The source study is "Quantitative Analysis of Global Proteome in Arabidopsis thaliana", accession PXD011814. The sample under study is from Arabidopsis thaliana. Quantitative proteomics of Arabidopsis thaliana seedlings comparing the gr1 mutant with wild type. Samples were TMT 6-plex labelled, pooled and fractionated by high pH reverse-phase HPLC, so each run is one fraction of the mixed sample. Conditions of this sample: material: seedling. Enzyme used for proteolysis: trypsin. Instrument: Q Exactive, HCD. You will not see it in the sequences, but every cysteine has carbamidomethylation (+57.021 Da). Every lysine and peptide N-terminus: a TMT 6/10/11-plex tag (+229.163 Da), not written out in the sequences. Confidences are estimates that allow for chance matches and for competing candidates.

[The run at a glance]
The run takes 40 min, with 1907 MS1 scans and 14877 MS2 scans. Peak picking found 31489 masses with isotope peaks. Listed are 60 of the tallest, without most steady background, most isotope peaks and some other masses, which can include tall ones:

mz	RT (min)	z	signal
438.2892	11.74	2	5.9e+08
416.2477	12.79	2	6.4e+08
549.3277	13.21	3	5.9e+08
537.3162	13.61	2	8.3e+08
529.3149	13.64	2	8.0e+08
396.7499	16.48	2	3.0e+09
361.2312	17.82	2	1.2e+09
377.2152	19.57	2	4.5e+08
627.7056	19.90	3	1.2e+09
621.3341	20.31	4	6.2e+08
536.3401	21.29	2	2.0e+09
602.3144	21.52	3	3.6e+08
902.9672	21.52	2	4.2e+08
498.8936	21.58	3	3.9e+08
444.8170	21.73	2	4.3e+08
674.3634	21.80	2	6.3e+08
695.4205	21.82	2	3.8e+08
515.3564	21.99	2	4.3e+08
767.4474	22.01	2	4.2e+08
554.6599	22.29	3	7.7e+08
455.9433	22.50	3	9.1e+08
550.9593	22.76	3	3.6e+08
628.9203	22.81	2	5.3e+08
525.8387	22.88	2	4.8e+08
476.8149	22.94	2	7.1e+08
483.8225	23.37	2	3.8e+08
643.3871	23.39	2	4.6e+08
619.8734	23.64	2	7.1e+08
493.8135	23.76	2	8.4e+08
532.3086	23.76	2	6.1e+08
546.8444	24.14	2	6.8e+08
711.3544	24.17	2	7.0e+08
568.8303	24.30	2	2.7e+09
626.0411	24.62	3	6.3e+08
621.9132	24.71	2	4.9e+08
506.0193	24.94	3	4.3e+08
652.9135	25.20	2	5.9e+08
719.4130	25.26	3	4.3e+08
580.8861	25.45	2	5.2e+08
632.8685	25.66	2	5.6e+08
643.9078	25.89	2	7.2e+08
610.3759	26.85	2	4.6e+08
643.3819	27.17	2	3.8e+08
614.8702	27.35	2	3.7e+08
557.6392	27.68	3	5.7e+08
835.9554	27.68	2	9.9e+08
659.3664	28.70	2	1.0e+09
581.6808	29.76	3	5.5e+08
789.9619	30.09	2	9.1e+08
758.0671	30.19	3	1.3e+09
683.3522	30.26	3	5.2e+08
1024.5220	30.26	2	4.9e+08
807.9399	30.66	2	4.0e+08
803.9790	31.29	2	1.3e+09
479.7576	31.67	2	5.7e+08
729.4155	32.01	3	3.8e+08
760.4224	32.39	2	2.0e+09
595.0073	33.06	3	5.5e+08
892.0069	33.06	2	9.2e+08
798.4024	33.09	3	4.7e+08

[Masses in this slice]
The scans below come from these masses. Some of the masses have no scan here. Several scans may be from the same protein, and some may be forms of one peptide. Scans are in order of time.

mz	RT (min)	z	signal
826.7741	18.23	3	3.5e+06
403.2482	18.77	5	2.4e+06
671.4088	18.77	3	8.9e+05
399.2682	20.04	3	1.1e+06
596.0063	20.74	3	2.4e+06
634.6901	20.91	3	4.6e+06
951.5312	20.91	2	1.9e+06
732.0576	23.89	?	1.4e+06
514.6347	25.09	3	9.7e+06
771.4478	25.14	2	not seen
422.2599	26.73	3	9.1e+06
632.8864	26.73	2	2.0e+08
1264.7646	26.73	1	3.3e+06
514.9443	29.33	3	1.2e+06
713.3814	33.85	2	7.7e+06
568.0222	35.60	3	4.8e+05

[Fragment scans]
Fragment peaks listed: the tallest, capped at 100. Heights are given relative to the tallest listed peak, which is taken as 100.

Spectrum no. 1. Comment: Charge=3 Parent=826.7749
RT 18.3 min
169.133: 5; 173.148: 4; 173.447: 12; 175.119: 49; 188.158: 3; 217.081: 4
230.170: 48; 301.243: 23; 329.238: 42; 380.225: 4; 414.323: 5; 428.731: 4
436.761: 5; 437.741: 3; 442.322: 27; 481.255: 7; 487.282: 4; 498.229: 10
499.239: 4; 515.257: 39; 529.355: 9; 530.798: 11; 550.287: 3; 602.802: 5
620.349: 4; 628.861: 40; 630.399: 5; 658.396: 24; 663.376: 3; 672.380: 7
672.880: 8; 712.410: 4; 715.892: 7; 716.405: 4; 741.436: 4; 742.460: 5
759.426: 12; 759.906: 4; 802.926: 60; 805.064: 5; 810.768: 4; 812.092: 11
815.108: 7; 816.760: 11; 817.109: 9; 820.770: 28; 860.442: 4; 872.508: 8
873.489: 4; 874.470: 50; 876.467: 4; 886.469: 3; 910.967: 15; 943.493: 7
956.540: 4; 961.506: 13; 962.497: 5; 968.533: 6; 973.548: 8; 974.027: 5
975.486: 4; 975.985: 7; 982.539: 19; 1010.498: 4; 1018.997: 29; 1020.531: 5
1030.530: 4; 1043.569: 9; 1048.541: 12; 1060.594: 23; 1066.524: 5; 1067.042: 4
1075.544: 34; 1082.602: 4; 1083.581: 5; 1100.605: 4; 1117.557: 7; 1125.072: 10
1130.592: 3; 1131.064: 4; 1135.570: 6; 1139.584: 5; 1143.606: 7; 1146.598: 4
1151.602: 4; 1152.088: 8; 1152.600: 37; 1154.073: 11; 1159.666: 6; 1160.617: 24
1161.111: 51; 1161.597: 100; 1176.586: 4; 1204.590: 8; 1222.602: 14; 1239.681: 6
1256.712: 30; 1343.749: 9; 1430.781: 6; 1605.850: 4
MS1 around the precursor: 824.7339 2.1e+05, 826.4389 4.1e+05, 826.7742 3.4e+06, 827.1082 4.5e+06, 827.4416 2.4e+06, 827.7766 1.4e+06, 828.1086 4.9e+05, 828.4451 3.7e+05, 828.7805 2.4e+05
Peak annotations: y1 +R 175.119, y4 +PQD 515.257, y5 +K 872.508, y5^2+ 436.761, y6^2+ +T 487.282, y7 +S 1060.594, y7^2+ 530.798, y8 +V 1159.666, y9 +P 1256.712, y9^2+ 628.861, y10 +S 1343.749, y10^2+ 672.380, y11 +S 1430.781, y11^2+ 715.892, y13^2+ +SS 802.926, y14^2+ +D 860.442, y15^2+ +T 910.967, y16^2+ +E 975.486, y17^2+ +S 1018.997, y18^2+ +I 1075.544, b1 +V 329.238, b2 +I 442.322, b3 +S 529.355, b4 +E 658.396, b6 +TD 874.470, b7 +S 961.506, b8 +S 1048.541, b9 +S 1135.570, b10 +S 1222.602, b15^2+ 982.539, b18^2+ +PQD 1152.600, y4-NH3 498.229, y6-NH3 956.540, y7-NH3 1043.569, y9-NH3 1239.681, y9-NH3^2+ 620.349, y10-H2O^2+ 663.376, y17-NH3^2+ 1010.498, y18-H2O^2+ 1066.524, y18-NH3^2+ 1067.042, b5-H2O 741.436, b7-H2O 943.493, b8-H2O 1030.530, b9-H2O 1117.557, b10-H2O 1204.590, b15-NH3^2+ 974.027, b18-H2O^2+ 1143.606, a1 301.243, a2 414.323, a4 630.399, precursor-H2O^3+ 820.770, internal-SE 217.081, intact tag 230.170, y10^2+ 13C 672.880, y16^2+ 13C 975.985
Match: VISETDSSSSPVSTKPQDR [firm]
Source protein: Uric acid degradation bifunctional protein TTL (TTL, Q9LVM5)

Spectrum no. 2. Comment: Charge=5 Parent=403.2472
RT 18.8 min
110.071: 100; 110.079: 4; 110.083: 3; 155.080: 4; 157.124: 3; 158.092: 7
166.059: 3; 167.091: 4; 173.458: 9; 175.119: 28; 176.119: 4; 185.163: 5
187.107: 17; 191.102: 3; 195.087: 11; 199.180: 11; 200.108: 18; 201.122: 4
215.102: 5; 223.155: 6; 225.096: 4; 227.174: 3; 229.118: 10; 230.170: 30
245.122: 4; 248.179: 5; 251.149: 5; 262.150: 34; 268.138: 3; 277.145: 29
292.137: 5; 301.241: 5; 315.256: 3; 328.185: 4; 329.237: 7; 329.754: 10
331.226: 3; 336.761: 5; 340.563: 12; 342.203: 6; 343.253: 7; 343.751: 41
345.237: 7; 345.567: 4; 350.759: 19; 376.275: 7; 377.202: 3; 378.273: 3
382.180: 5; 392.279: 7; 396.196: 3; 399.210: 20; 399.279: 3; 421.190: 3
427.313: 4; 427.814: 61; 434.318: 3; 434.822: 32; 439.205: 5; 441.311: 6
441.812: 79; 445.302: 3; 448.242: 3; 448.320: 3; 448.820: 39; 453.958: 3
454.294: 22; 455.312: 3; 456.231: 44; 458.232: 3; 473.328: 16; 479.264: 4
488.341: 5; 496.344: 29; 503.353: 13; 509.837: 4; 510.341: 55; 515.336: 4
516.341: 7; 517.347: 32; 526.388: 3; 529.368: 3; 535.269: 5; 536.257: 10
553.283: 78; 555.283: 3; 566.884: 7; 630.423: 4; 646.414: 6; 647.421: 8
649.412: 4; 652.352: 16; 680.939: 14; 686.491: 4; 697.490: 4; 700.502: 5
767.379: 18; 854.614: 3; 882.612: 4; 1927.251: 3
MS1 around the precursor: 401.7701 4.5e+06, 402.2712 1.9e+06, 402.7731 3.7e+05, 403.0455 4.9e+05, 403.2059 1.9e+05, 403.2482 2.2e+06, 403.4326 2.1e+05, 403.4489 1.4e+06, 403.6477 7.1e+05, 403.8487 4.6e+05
Peak annotations: y1 +R 175.119, y2 +S 262.150, y3 +H 399.210, y3^2+ 200.108, y4 +G 456.231, y5 +P 553.283, y5^2+ 277.145, y6 +V 652.352, y7 +D 767.379, b1 +V 329.237, b2 +K 686.491, b2^2+ 343.751, b3^2+ +P 392.279, b4 +V 882.612, b4^2+ 441.812, b5^2+ +H 510.341, b5^3+ 340.563, b6^2+ +L 566.884, b8^2+ +ID 680.939, b8^3+ 454.294, y1-NH3 158.092, y2-NH3 245.122, y3-NH3 382.180, y3-H2O^2+ 191.102, y4-NH3 439.205, y5-H2O 535.269, y5-NH3 536.257, y5-H2O^2+ 268.138, a1 301.241, internal-PG 155.080, internal-GH-CO 167.091, internal-DV-CO 187.107, internal-GH 195.087, internal-LI-CO 199.180, internal-ID-CO 201.122, internal-DV 215.102, internal-HL-CO 223.155, internal-HS 225.096, internal-LI 227.174, internal-ID 229.118, internal-HL 251.149, internal-PGH 292.137, internal-IDV 328.185, internal-LID 342.203, internal-HLID 479.264, immonium H 110.071, intact tag 230.170
Match: VKPVHLIDVPGHSR [firm]
Source protein: Signal recognition particle receptor subunit beta (MSF3.15, A0A1P8AY88)

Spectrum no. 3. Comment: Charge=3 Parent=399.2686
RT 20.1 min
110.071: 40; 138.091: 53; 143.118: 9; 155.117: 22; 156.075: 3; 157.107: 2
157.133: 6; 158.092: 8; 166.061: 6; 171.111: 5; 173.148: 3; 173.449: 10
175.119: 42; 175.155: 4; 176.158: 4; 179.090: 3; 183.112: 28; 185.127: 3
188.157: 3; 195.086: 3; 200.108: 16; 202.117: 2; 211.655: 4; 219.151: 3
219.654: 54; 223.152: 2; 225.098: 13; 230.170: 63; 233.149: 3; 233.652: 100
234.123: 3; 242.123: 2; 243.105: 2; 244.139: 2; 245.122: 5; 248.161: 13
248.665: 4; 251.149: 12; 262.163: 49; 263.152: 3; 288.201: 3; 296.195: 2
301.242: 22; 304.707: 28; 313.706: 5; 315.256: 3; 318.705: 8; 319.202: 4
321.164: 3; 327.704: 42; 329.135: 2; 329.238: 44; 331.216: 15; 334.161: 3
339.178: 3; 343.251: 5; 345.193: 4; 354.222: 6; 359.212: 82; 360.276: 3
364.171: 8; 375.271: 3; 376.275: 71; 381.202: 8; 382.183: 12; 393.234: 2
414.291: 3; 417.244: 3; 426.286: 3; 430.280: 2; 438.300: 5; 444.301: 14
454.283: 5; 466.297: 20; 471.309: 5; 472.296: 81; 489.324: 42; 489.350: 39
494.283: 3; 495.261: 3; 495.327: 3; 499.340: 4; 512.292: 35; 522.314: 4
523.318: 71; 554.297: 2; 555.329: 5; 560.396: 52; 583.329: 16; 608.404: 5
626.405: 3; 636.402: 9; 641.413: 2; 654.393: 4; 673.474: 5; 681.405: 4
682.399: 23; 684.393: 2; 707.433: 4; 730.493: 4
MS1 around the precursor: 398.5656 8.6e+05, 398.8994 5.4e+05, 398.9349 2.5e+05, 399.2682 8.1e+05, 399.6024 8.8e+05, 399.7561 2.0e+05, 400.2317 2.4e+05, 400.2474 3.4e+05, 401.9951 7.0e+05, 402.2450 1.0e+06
Peak annotations: y1 +K 376.275, y3 +AL 560.396, y4 +L 673.474, b1 +V 329.238, b2 +H 466.297, b2^2+ 233.652, b3 +G 523.318, b3^2+ 262.163, b4 +L 636.402, b4^2+ 318.705, b5 +A 707.433, b5^2+ 354.222, a1 301.242, a2 438.300, a3 495.327, a4 608.404, immonium H 110.071, intact tag 230.170
Match: VHGLALK [fair]; VHGLAIK [speculative]
These differ only by I and L, which have the same mass.
Source protein: SCY1-like protein 2 A (SCYL2A, F4I313) (or a close relative)

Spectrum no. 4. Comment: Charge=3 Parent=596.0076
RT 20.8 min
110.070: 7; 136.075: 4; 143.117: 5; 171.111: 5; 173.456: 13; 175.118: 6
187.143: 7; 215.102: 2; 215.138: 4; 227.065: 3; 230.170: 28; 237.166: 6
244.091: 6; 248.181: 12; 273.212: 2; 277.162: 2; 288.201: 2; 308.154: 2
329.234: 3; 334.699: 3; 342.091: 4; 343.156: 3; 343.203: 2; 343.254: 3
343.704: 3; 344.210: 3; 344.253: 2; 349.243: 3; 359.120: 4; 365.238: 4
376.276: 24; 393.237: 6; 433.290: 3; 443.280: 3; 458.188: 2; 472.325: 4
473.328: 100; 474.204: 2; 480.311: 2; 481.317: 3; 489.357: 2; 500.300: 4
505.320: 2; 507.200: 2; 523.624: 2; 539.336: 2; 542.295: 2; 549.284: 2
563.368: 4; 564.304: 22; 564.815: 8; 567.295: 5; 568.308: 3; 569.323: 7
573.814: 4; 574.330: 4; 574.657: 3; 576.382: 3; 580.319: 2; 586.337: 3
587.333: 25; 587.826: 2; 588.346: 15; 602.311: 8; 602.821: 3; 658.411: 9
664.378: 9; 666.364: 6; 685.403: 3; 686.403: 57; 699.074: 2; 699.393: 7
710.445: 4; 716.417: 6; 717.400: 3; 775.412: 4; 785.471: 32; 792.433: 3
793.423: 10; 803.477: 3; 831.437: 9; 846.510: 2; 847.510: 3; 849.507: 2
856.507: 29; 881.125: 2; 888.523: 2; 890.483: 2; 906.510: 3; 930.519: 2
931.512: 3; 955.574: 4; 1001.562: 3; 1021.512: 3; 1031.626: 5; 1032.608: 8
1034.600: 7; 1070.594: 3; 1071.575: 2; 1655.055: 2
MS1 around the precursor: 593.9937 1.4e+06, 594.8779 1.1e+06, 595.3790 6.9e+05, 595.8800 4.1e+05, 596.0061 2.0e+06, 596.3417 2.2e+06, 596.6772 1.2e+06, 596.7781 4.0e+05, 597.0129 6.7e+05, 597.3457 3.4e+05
Peak annotations: y1 +K 376.276, y2 +P 473.328, y2^2+ 237.166, y3 +D 588.346, y4 +Q 716.417, y5 +D 831.437, y6 +V 930.519, b1 +N 344.210, b2 +V 443.280, b3 +G 500.300, b4 +S 587.333, b5 +V 686.403, b6 +V 785.471, b7 +A 856.507, b8 +V 955.574, b9 +D 1070.594, y4-NH3 699.393, y8-NH3^2+ 542.295, b4-H2O 569.323, a5 658.411, internal-VA-CO 143.117, internal-VA 171.111, internal-VD 215.102, internal-DQ 244.091, internal-DQD 359.120, internal-VDQD 458.188, intact tag 230.170
Match: NVGSVVAVDQDPK [firm]
Source protein: Photosystem I reaction center subunit IV A, chloroplastic (PSAE1, Q9S831) (or a close relative)

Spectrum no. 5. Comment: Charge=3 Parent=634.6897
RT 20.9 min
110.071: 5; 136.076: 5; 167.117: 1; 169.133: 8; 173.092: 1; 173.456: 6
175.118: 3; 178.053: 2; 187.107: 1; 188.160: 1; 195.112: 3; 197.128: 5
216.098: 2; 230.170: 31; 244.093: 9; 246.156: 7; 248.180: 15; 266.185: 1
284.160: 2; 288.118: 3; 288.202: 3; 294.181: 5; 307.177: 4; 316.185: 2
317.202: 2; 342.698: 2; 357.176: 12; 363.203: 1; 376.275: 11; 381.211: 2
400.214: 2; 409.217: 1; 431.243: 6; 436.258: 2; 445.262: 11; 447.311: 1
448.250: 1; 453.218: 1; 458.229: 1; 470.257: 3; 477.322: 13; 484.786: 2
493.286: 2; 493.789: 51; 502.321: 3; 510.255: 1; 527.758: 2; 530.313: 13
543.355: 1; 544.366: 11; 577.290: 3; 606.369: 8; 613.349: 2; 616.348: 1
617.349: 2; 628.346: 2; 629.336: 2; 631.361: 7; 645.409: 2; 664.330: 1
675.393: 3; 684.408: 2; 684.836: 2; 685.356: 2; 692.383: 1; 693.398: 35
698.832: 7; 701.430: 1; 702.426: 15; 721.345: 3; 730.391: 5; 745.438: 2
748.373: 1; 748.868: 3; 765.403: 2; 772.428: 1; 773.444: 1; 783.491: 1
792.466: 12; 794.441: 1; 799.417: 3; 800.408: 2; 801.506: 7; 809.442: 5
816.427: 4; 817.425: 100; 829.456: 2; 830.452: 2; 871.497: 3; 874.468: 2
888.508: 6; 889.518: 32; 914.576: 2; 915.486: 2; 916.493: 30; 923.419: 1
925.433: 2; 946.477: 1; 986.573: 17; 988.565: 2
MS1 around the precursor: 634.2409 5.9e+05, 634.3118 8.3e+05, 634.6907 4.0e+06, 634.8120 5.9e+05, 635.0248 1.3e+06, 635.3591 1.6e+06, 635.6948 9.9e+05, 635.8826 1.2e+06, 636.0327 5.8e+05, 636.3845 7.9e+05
Peak annotations: y1 +K 376.275, y2 +T 477.322, y3 +E 606.369, y4 +S 693.398, y5 +V 792.466, y6 +P 889.518, y6^2+ 445.262, y7 +P 986.573, y7^2+ 493.789, b1 +S 317.202, b2 +N 431.243, b3 +V 530.313, b4 +T 631.361, b6 +AD 817.425, b7 +V 916.493, y4-H2O 675.393, y6-H2O^2+ 436.258, y7-H2O^2+ 484.786, b4-H2O 613.349, b6-H2O 799.417, a3 502.321, internal-PP-CO 167.117, internal-VP-CO 169.133, internal-TA 173.092, internal-VS 187.107, internal-PP 195.112, internal-VP 197.128, internal-PVS 284.160, internal-TAD 288.118, internal-VPP 294.181, internal-PPVS 381.211, internal-PPVSE 510.255, intact tag 230.170
Match: SNVTADVPPVSETK [firm]
Source protein: Protein THYLAKOID FORMATION 1, chloroplastic (THF1, Q9SKT0)

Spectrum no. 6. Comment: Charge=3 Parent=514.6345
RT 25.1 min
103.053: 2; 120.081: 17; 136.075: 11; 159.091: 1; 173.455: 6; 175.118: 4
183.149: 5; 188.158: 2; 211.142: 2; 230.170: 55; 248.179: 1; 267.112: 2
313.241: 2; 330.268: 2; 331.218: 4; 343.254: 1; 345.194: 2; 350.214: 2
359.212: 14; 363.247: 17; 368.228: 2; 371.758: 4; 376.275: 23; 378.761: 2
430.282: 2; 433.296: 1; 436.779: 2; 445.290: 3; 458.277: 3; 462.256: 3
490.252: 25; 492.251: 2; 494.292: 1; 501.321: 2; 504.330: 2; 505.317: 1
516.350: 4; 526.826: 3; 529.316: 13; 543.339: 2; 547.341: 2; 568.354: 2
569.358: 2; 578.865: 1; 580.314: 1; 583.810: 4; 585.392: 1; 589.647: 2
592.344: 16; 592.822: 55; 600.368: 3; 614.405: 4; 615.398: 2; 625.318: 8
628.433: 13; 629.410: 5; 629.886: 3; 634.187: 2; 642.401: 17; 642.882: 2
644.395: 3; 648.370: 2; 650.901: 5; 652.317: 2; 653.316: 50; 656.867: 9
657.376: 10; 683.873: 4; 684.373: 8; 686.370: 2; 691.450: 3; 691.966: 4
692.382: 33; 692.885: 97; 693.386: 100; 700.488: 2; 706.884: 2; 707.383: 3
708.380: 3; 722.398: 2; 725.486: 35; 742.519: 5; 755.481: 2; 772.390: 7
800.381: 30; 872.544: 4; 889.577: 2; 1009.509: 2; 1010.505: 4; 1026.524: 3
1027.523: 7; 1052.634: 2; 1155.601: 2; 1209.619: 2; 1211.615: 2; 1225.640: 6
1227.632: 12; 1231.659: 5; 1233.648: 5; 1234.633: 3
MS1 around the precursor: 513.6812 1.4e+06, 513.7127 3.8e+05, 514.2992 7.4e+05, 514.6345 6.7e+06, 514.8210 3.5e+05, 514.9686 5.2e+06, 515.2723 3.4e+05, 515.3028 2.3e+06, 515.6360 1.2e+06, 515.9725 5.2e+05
Peak annotations: y1 +K 376.275, y4 +PIR 742.519, y4^2+ 371.758, y5 +F 889.577, y5^2+ 445.290, y6 +Y 1052.634, y6^2+ 526.826, y7^2+ +M 592.344, b1 +E 359.212, b2 +M 490.252, b3 +Y 653.316, b4 +F 800.381, b6 +PI 1010.505, b7^2+ +R 583.810, y3-NH3 628.433, y4-NH3 725.486, y4-NH3^2+ 363.247, y5-NH3 872.544, y5-NH3^2+ 436.779, a1 331.218, a2 462.256, a3 625.318, a4 772.390, immonium F 120.081, immonium Y 136.075, intact tag 230.170
Match: EMYFPIRK [firm]
Source protein: Large ribosomal subunit protein uL29z (RPL35A, Q9SF53) (or a close relative)

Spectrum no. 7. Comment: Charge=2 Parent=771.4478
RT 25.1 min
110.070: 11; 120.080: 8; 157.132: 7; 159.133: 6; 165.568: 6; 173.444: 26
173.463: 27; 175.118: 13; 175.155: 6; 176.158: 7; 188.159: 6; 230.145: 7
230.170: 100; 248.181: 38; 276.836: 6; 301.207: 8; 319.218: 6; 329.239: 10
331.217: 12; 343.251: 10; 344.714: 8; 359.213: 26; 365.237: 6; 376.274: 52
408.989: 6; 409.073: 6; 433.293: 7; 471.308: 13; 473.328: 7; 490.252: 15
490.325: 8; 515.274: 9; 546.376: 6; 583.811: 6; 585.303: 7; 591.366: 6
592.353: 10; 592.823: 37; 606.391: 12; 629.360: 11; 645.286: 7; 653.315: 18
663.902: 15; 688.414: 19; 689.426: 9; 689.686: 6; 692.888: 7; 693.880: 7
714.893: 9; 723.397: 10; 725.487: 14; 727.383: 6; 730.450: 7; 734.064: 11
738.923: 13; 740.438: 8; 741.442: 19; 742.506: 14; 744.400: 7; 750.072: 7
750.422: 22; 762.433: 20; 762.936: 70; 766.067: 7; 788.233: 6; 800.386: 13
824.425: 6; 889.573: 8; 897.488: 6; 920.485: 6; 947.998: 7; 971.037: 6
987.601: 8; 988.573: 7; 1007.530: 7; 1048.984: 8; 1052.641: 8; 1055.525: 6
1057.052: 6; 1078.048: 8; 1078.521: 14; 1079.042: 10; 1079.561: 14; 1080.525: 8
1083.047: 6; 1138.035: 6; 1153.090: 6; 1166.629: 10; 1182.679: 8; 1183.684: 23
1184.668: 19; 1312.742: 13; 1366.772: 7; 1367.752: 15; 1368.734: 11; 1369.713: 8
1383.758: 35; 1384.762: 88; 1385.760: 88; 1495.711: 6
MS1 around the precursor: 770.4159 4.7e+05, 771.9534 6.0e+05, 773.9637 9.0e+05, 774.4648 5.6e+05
The same neutral mass as scan 6, in a different charge state and at about the same time. Shared peaks include scan 6's b3, b4, b7^2+, y1, y4, y5, y6 and y7^2+.
Peak annotations: y1 +K 376.274, y4 +PIR 742.506, y5 +F 889.573, y6 +Y 1052.641, y7 +M 1183.684, y7^2+ 592.353, b1 +E 359.213, b2 +M 490.252, b3 +Y 653.315, b4 +F 800.386, b7 +PIR 1166.629, b7^2+ 583.811, y4-NH3 725.487, a1 331.217, precursor-H2O^2+ 762.433, precursor-NH3^2+ 762.936, immonium F 120.080, intact tag 230.170
Match: EMYFPIRK [good]
Source protein: Large ribosomal subunit protein uL29z (RPL35A, Q9SF53) (or a close relative)

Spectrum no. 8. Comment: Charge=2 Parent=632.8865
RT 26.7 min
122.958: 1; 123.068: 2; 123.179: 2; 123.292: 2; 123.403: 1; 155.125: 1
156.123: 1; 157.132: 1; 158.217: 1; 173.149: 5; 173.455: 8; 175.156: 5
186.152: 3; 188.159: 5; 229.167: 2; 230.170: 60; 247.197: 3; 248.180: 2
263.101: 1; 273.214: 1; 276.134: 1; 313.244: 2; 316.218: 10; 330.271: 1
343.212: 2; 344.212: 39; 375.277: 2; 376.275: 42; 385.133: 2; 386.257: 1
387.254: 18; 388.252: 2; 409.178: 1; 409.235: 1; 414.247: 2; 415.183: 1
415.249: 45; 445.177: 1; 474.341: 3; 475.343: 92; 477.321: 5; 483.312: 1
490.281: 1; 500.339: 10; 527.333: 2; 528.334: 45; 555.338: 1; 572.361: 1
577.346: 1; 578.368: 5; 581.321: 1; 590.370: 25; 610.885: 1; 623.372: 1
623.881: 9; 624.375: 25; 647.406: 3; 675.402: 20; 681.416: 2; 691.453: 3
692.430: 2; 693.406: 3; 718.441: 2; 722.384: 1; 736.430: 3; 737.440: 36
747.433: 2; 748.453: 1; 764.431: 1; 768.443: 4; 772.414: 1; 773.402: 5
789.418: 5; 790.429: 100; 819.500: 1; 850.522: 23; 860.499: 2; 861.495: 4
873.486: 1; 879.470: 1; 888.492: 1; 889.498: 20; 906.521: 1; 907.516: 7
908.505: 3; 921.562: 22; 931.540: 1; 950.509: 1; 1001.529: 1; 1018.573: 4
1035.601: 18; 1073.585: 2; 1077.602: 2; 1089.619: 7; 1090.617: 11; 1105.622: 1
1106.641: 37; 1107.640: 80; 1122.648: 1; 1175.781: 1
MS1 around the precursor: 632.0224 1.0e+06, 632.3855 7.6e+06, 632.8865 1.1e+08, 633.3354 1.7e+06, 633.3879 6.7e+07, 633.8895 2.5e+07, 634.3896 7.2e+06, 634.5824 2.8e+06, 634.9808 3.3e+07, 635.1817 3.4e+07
Peak annotations: y1 +K 376.275, y2 +V 475.343, y3 +D 590.370, y4 +F 737.440, y5 +L 850.522, y6 +A 921.562, b1 +N 344.212, b2 +A 415.249, b3 +L 528.334, b4 +F 675.402, b5 +D 790.429, b6 +V 889.498, y3-H2O 572.361, b5-H2O 772.414, b5-NH3 773.402, a1 316.218, a2 387.254, a3 500.339, a4 647.406, precursor-H2O^2+ 623.881, precursor-NH3^2+ 624.375, internal-FD 263.101, intact tag 230.170
Match: NALFDVK [firm]
Source protein: Mitochondrial outer membrane protein porin 2 (VDAC2, Q9FJX3) (or a close relative)

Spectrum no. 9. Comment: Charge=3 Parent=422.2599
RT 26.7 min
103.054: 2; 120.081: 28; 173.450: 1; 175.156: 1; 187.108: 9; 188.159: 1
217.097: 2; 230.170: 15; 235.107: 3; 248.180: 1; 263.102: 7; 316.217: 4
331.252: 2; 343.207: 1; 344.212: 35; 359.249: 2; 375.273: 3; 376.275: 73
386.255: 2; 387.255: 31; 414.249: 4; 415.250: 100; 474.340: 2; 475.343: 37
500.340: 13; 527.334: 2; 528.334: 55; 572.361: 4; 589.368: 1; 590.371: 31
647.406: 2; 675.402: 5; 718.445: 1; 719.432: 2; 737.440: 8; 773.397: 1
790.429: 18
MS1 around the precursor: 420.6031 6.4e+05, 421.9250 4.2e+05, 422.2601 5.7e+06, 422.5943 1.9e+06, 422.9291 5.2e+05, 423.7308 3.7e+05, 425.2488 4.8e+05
The same neutral mass as scan 8, in a different charge state and at about the same time. Recurring here: that scan's b2, b3, b4, b5, y1, y2, y3 and y4.
Peak annotations: y1 +K 376.275, y2 +V 475.343, y3 +D 590.371, y4 +F 737.440, b1 +N 344.212, b2 +A 415.250, b3 +L 528.334, b4 +F 675.402, b5 +D 790.429, y1-NH3 359.249, y3-H2O 572.361, y4-H2O 719.432, b5-NH3 773.397, a1 316.217, a2 387.255, a3 500.340, a4 647.406, internal-FD-CO 235.107, internal-FD 263.102, immonium F 120.081, intact tag 230.170
Match: NALFDVK [firm]
Source protein: Mitochondrial outer membrane protein porin 2 (VDAC2, Q9FJX3) (or a close relative)

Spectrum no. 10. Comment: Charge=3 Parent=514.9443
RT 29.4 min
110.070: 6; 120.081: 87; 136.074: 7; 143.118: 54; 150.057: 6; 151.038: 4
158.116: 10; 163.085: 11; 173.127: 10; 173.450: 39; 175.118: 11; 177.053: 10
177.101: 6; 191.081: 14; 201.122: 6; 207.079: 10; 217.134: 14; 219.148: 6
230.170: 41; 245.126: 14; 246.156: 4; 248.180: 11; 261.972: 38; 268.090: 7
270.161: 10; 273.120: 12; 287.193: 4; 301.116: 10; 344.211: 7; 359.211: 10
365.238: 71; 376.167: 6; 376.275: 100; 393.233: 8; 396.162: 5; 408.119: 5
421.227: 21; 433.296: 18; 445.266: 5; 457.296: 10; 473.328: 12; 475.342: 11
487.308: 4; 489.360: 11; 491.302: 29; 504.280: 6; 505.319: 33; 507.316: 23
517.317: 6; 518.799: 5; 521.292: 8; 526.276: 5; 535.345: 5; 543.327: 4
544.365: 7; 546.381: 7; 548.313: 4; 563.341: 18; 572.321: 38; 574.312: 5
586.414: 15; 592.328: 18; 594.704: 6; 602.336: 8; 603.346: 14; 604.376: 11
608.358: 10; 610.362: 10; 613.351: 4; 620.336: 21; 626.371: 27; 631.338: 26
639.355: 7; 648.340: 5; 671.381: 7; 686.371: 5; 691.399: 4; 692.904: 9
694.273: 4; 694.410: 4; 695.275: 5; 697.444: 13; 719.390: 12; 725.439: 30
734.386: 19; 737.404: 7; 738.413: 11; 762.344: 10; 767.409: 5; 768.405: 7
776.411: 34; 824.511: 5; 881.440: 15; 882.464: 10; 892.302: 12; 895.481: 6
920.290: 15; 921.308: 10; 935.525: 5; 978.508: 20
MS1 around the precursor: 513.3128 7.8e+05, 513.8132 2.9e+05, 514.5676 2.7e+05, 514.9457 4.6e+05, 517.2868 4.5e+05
Peak annotations: y1 +K 376.275, y2 +D 491.302, y2^2+ 246.156, y3 +E 620.336, y4 +F 767.409, b1 +N 344.211, b2 +I 457.296, b3 +D 572.321, b4 +F 719.390, b5 +G 776.411, y3-H2O 602.336, a4 691.399, immonium F 120.081, intact tag 230.170
Match: NIDFGFEDK [firm]
Source protein: ABC transporter F family member 5 (ABCF5, Q9LV93)

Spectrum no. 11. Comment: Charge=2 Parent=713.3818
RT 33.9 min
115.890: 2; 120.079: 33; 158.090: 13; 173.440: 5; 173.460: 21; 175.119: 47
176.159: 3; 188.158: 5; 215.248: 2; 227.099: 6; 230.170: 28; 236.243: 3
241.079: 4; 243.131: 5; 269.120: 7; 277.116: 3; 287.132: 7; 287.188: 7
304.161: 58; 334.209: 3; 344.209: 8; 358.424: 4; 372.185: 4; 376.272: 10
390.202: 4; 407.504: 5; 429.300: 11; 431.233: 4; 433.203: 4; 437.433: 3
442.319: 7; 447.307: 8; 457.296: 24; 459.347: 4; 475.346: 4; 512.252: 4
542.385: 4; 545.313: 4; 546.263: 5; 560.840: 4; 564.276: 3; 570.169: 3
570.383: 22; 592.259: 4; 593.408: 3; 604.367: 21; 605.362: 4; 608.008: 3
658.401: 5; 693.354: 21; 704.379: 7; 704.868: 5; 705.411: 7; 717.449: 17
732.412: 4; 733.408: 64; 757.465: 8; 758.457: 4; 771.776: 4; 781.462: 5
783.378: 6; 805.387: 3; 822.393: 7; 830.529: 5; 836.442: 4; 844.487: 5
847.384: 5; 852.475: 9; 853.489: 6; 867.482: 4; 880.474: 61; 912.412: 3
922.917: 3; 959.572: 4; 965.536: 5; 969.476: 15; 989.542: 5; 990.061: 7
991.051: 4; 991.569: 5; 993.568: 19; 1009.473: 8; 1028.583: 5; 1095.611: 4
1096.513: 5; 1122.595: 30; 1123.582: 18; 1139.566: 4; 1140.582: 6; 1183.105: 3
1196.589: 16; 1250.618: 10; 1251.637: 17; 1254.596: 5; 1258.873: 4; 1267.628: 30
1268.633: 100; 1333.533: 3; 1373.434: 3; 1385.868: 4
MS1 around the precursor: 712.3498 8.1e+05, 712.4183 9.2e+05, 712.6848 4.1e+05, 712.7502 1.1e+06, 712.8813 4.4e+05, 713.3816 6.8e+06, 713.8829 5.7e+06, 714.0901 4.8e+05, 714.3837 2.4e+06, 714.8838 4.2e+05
Peak annotations: y1 +R 175.119, y2 +E 304.161, y3 +E 433.203, y5 +FI 693.354, y6 +E 822.393, y7 +F 969.476, y9 +GL 1139.566, b1 +G 287.188, b2 +G 344.209, b3 +L 457.296, b4 +F 604.367, b5 +E 733.408, b6 +F 880.474, b7 +I 993.568, b8 +E 1122.595, b9 +E 1251.637, y1-NH3 158.090, y2-NH3 287.132, y6-NH3 805.387, a3 429.300, a5 705.411, a6 852.475, precursor-H2O^2+ 704.379, precursor-NH3^2+ 704.868, internal-IE 243.131, internal-FE 277.116, internal-LFE 390.202, immonium F 120.079, intact tag 230.170
Match: GGLFEFIEER [firm]
Source protein: ATP-dependent 6-phosphofructokinase 4, chloroplastic (PFK4, Q9FKG3)

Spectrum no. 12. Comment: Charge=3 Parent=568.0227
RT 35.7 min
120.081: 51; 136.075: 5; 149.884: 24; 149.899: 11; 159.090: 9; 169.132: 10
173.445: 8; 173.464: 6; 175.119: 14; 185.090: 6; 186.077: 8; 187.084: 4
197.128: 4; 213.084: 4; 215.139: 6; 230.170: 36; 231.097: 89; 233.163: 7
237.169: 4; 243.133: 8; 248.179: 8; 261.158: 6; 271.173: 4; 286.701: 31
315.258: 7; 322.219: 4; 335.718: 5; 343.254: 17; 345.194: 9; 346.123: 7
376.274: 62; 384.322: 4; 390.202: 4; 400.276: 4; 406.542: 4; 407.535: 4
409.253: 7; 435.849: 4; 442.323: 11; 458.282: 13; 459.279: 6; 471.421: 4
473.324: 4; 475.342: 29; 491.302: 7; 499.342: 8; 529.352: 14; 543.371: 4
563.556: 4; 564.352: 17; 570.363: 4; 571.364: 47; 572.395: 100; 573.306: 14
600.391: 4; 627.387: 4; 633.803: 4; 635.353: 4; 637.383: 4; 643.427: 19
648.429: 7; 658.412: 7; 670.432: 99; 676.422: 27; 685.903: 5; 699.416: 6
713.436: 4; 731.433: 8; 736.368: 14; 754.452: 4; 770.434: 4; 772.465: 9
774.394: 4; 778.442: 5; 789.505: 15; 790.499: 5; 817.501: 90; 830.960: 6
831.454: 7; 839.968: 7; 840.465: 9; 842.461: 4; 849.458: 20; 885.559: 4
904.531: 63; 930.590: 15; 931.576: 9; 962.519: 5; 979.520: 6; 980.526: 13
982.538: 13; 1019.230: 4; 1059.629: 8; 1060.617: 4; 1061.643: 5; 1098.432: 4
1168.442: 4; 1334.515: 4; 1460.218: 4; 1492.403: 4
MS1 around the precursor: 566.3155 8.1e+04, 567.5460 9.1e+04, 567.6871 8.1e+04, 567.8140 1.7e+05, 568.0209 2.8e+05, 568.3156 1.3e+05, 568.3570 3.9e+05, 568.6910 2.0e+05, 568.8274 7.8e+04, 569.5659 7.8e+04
Peak annotations: y1 +K 376.274, y2 +V 475.342, y3 +P 572.395, y3^2+ 286.701, y4 +A 643.427, y4^2+ 322.219, y5 +E 772.465, y6 +L 885.559, b1 +D 345.194, b2 +L 458.282, b3 +I 571.364, b4 +V 670.432, b5 +F 817.501, b6 +L 930.590, b7 +E 1059.629, a3 543.371, a5 789.505, internal-PV-CO 169.132, internal-PV 197.128, internal-LE-CO 215.139, internal-FL-CO 233.163, internal-LE 243.133, internal-FL 261.158, internal-FLE 390.202, immonium F 120.081, intact tag 230.170
Match: DLIVFLEAPVK [firm]
Source protein: Sec-independent protein translocase protein TATC, chloroplastic (TATC, Q9SJV5)

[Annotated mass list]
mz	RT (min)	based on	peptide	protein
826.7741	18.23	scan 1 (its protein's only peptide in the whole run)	VISETDSSSSPVSTKPQDR	TTL (rests on one peptide)
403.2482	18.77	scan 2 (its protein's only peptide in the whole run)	VKPVHLIDVPGHSR	MSF3.15 (rests on one peptide)
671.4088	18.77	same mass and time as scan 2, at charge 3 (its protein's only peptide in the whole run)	VKPVHLIDVPGHSR	MSF3.15 (rests on one peptide)
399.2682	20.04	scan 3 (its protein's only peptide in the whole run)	VHGLALK (I or L uncertain)	SCYL2A (or a close relative) (rests on one peptide)
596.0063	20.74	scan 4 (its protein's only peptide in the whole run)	NVGSVVAVDQDPK	PSAE1 (or a close relative) (rests on one peptide)
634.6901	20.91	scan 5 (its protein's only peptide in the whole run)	SNVTADVPPVSETK	THF1 (rests on one peptide)
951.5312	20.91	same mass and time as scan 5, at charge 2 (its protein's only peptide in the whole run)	SNVTADVPPVSETK	THF1 (rests on one peptide)
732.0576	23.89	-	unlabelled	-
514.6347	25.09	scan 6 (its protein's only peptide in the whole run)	EMYFPIRK	RPL35A (or a close relative) (rests on one peptide)
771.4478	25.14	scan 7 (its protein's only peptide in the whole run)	EMYFPIRK	RPL35A (or a close relative) (rests on one peptide)
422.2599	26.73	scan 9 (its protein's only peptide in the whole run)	NALFDVK	VDAC2 (or a close relative) (rests on one peptide)
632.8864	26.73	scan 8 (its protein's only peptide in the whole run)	NALFDVK	VDAC2 (or a close relative) (rests on one peptide)
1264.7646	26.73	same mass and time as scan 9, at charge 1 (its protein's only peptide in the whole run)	NALFDVK	VDAC2 (or a close relative) (rests on one peptide)
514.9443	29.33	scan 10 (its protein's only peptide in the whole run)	NIDFGFEDK	ABCF5 (rests on one peptide)
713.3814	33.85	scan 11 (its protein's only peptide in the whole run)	GGLFEFIEER	PFK4 (rests on one peptide)
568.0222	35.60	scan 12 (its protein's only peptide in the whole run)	DLIVFLEAPVK	TATC (rests on one peptide)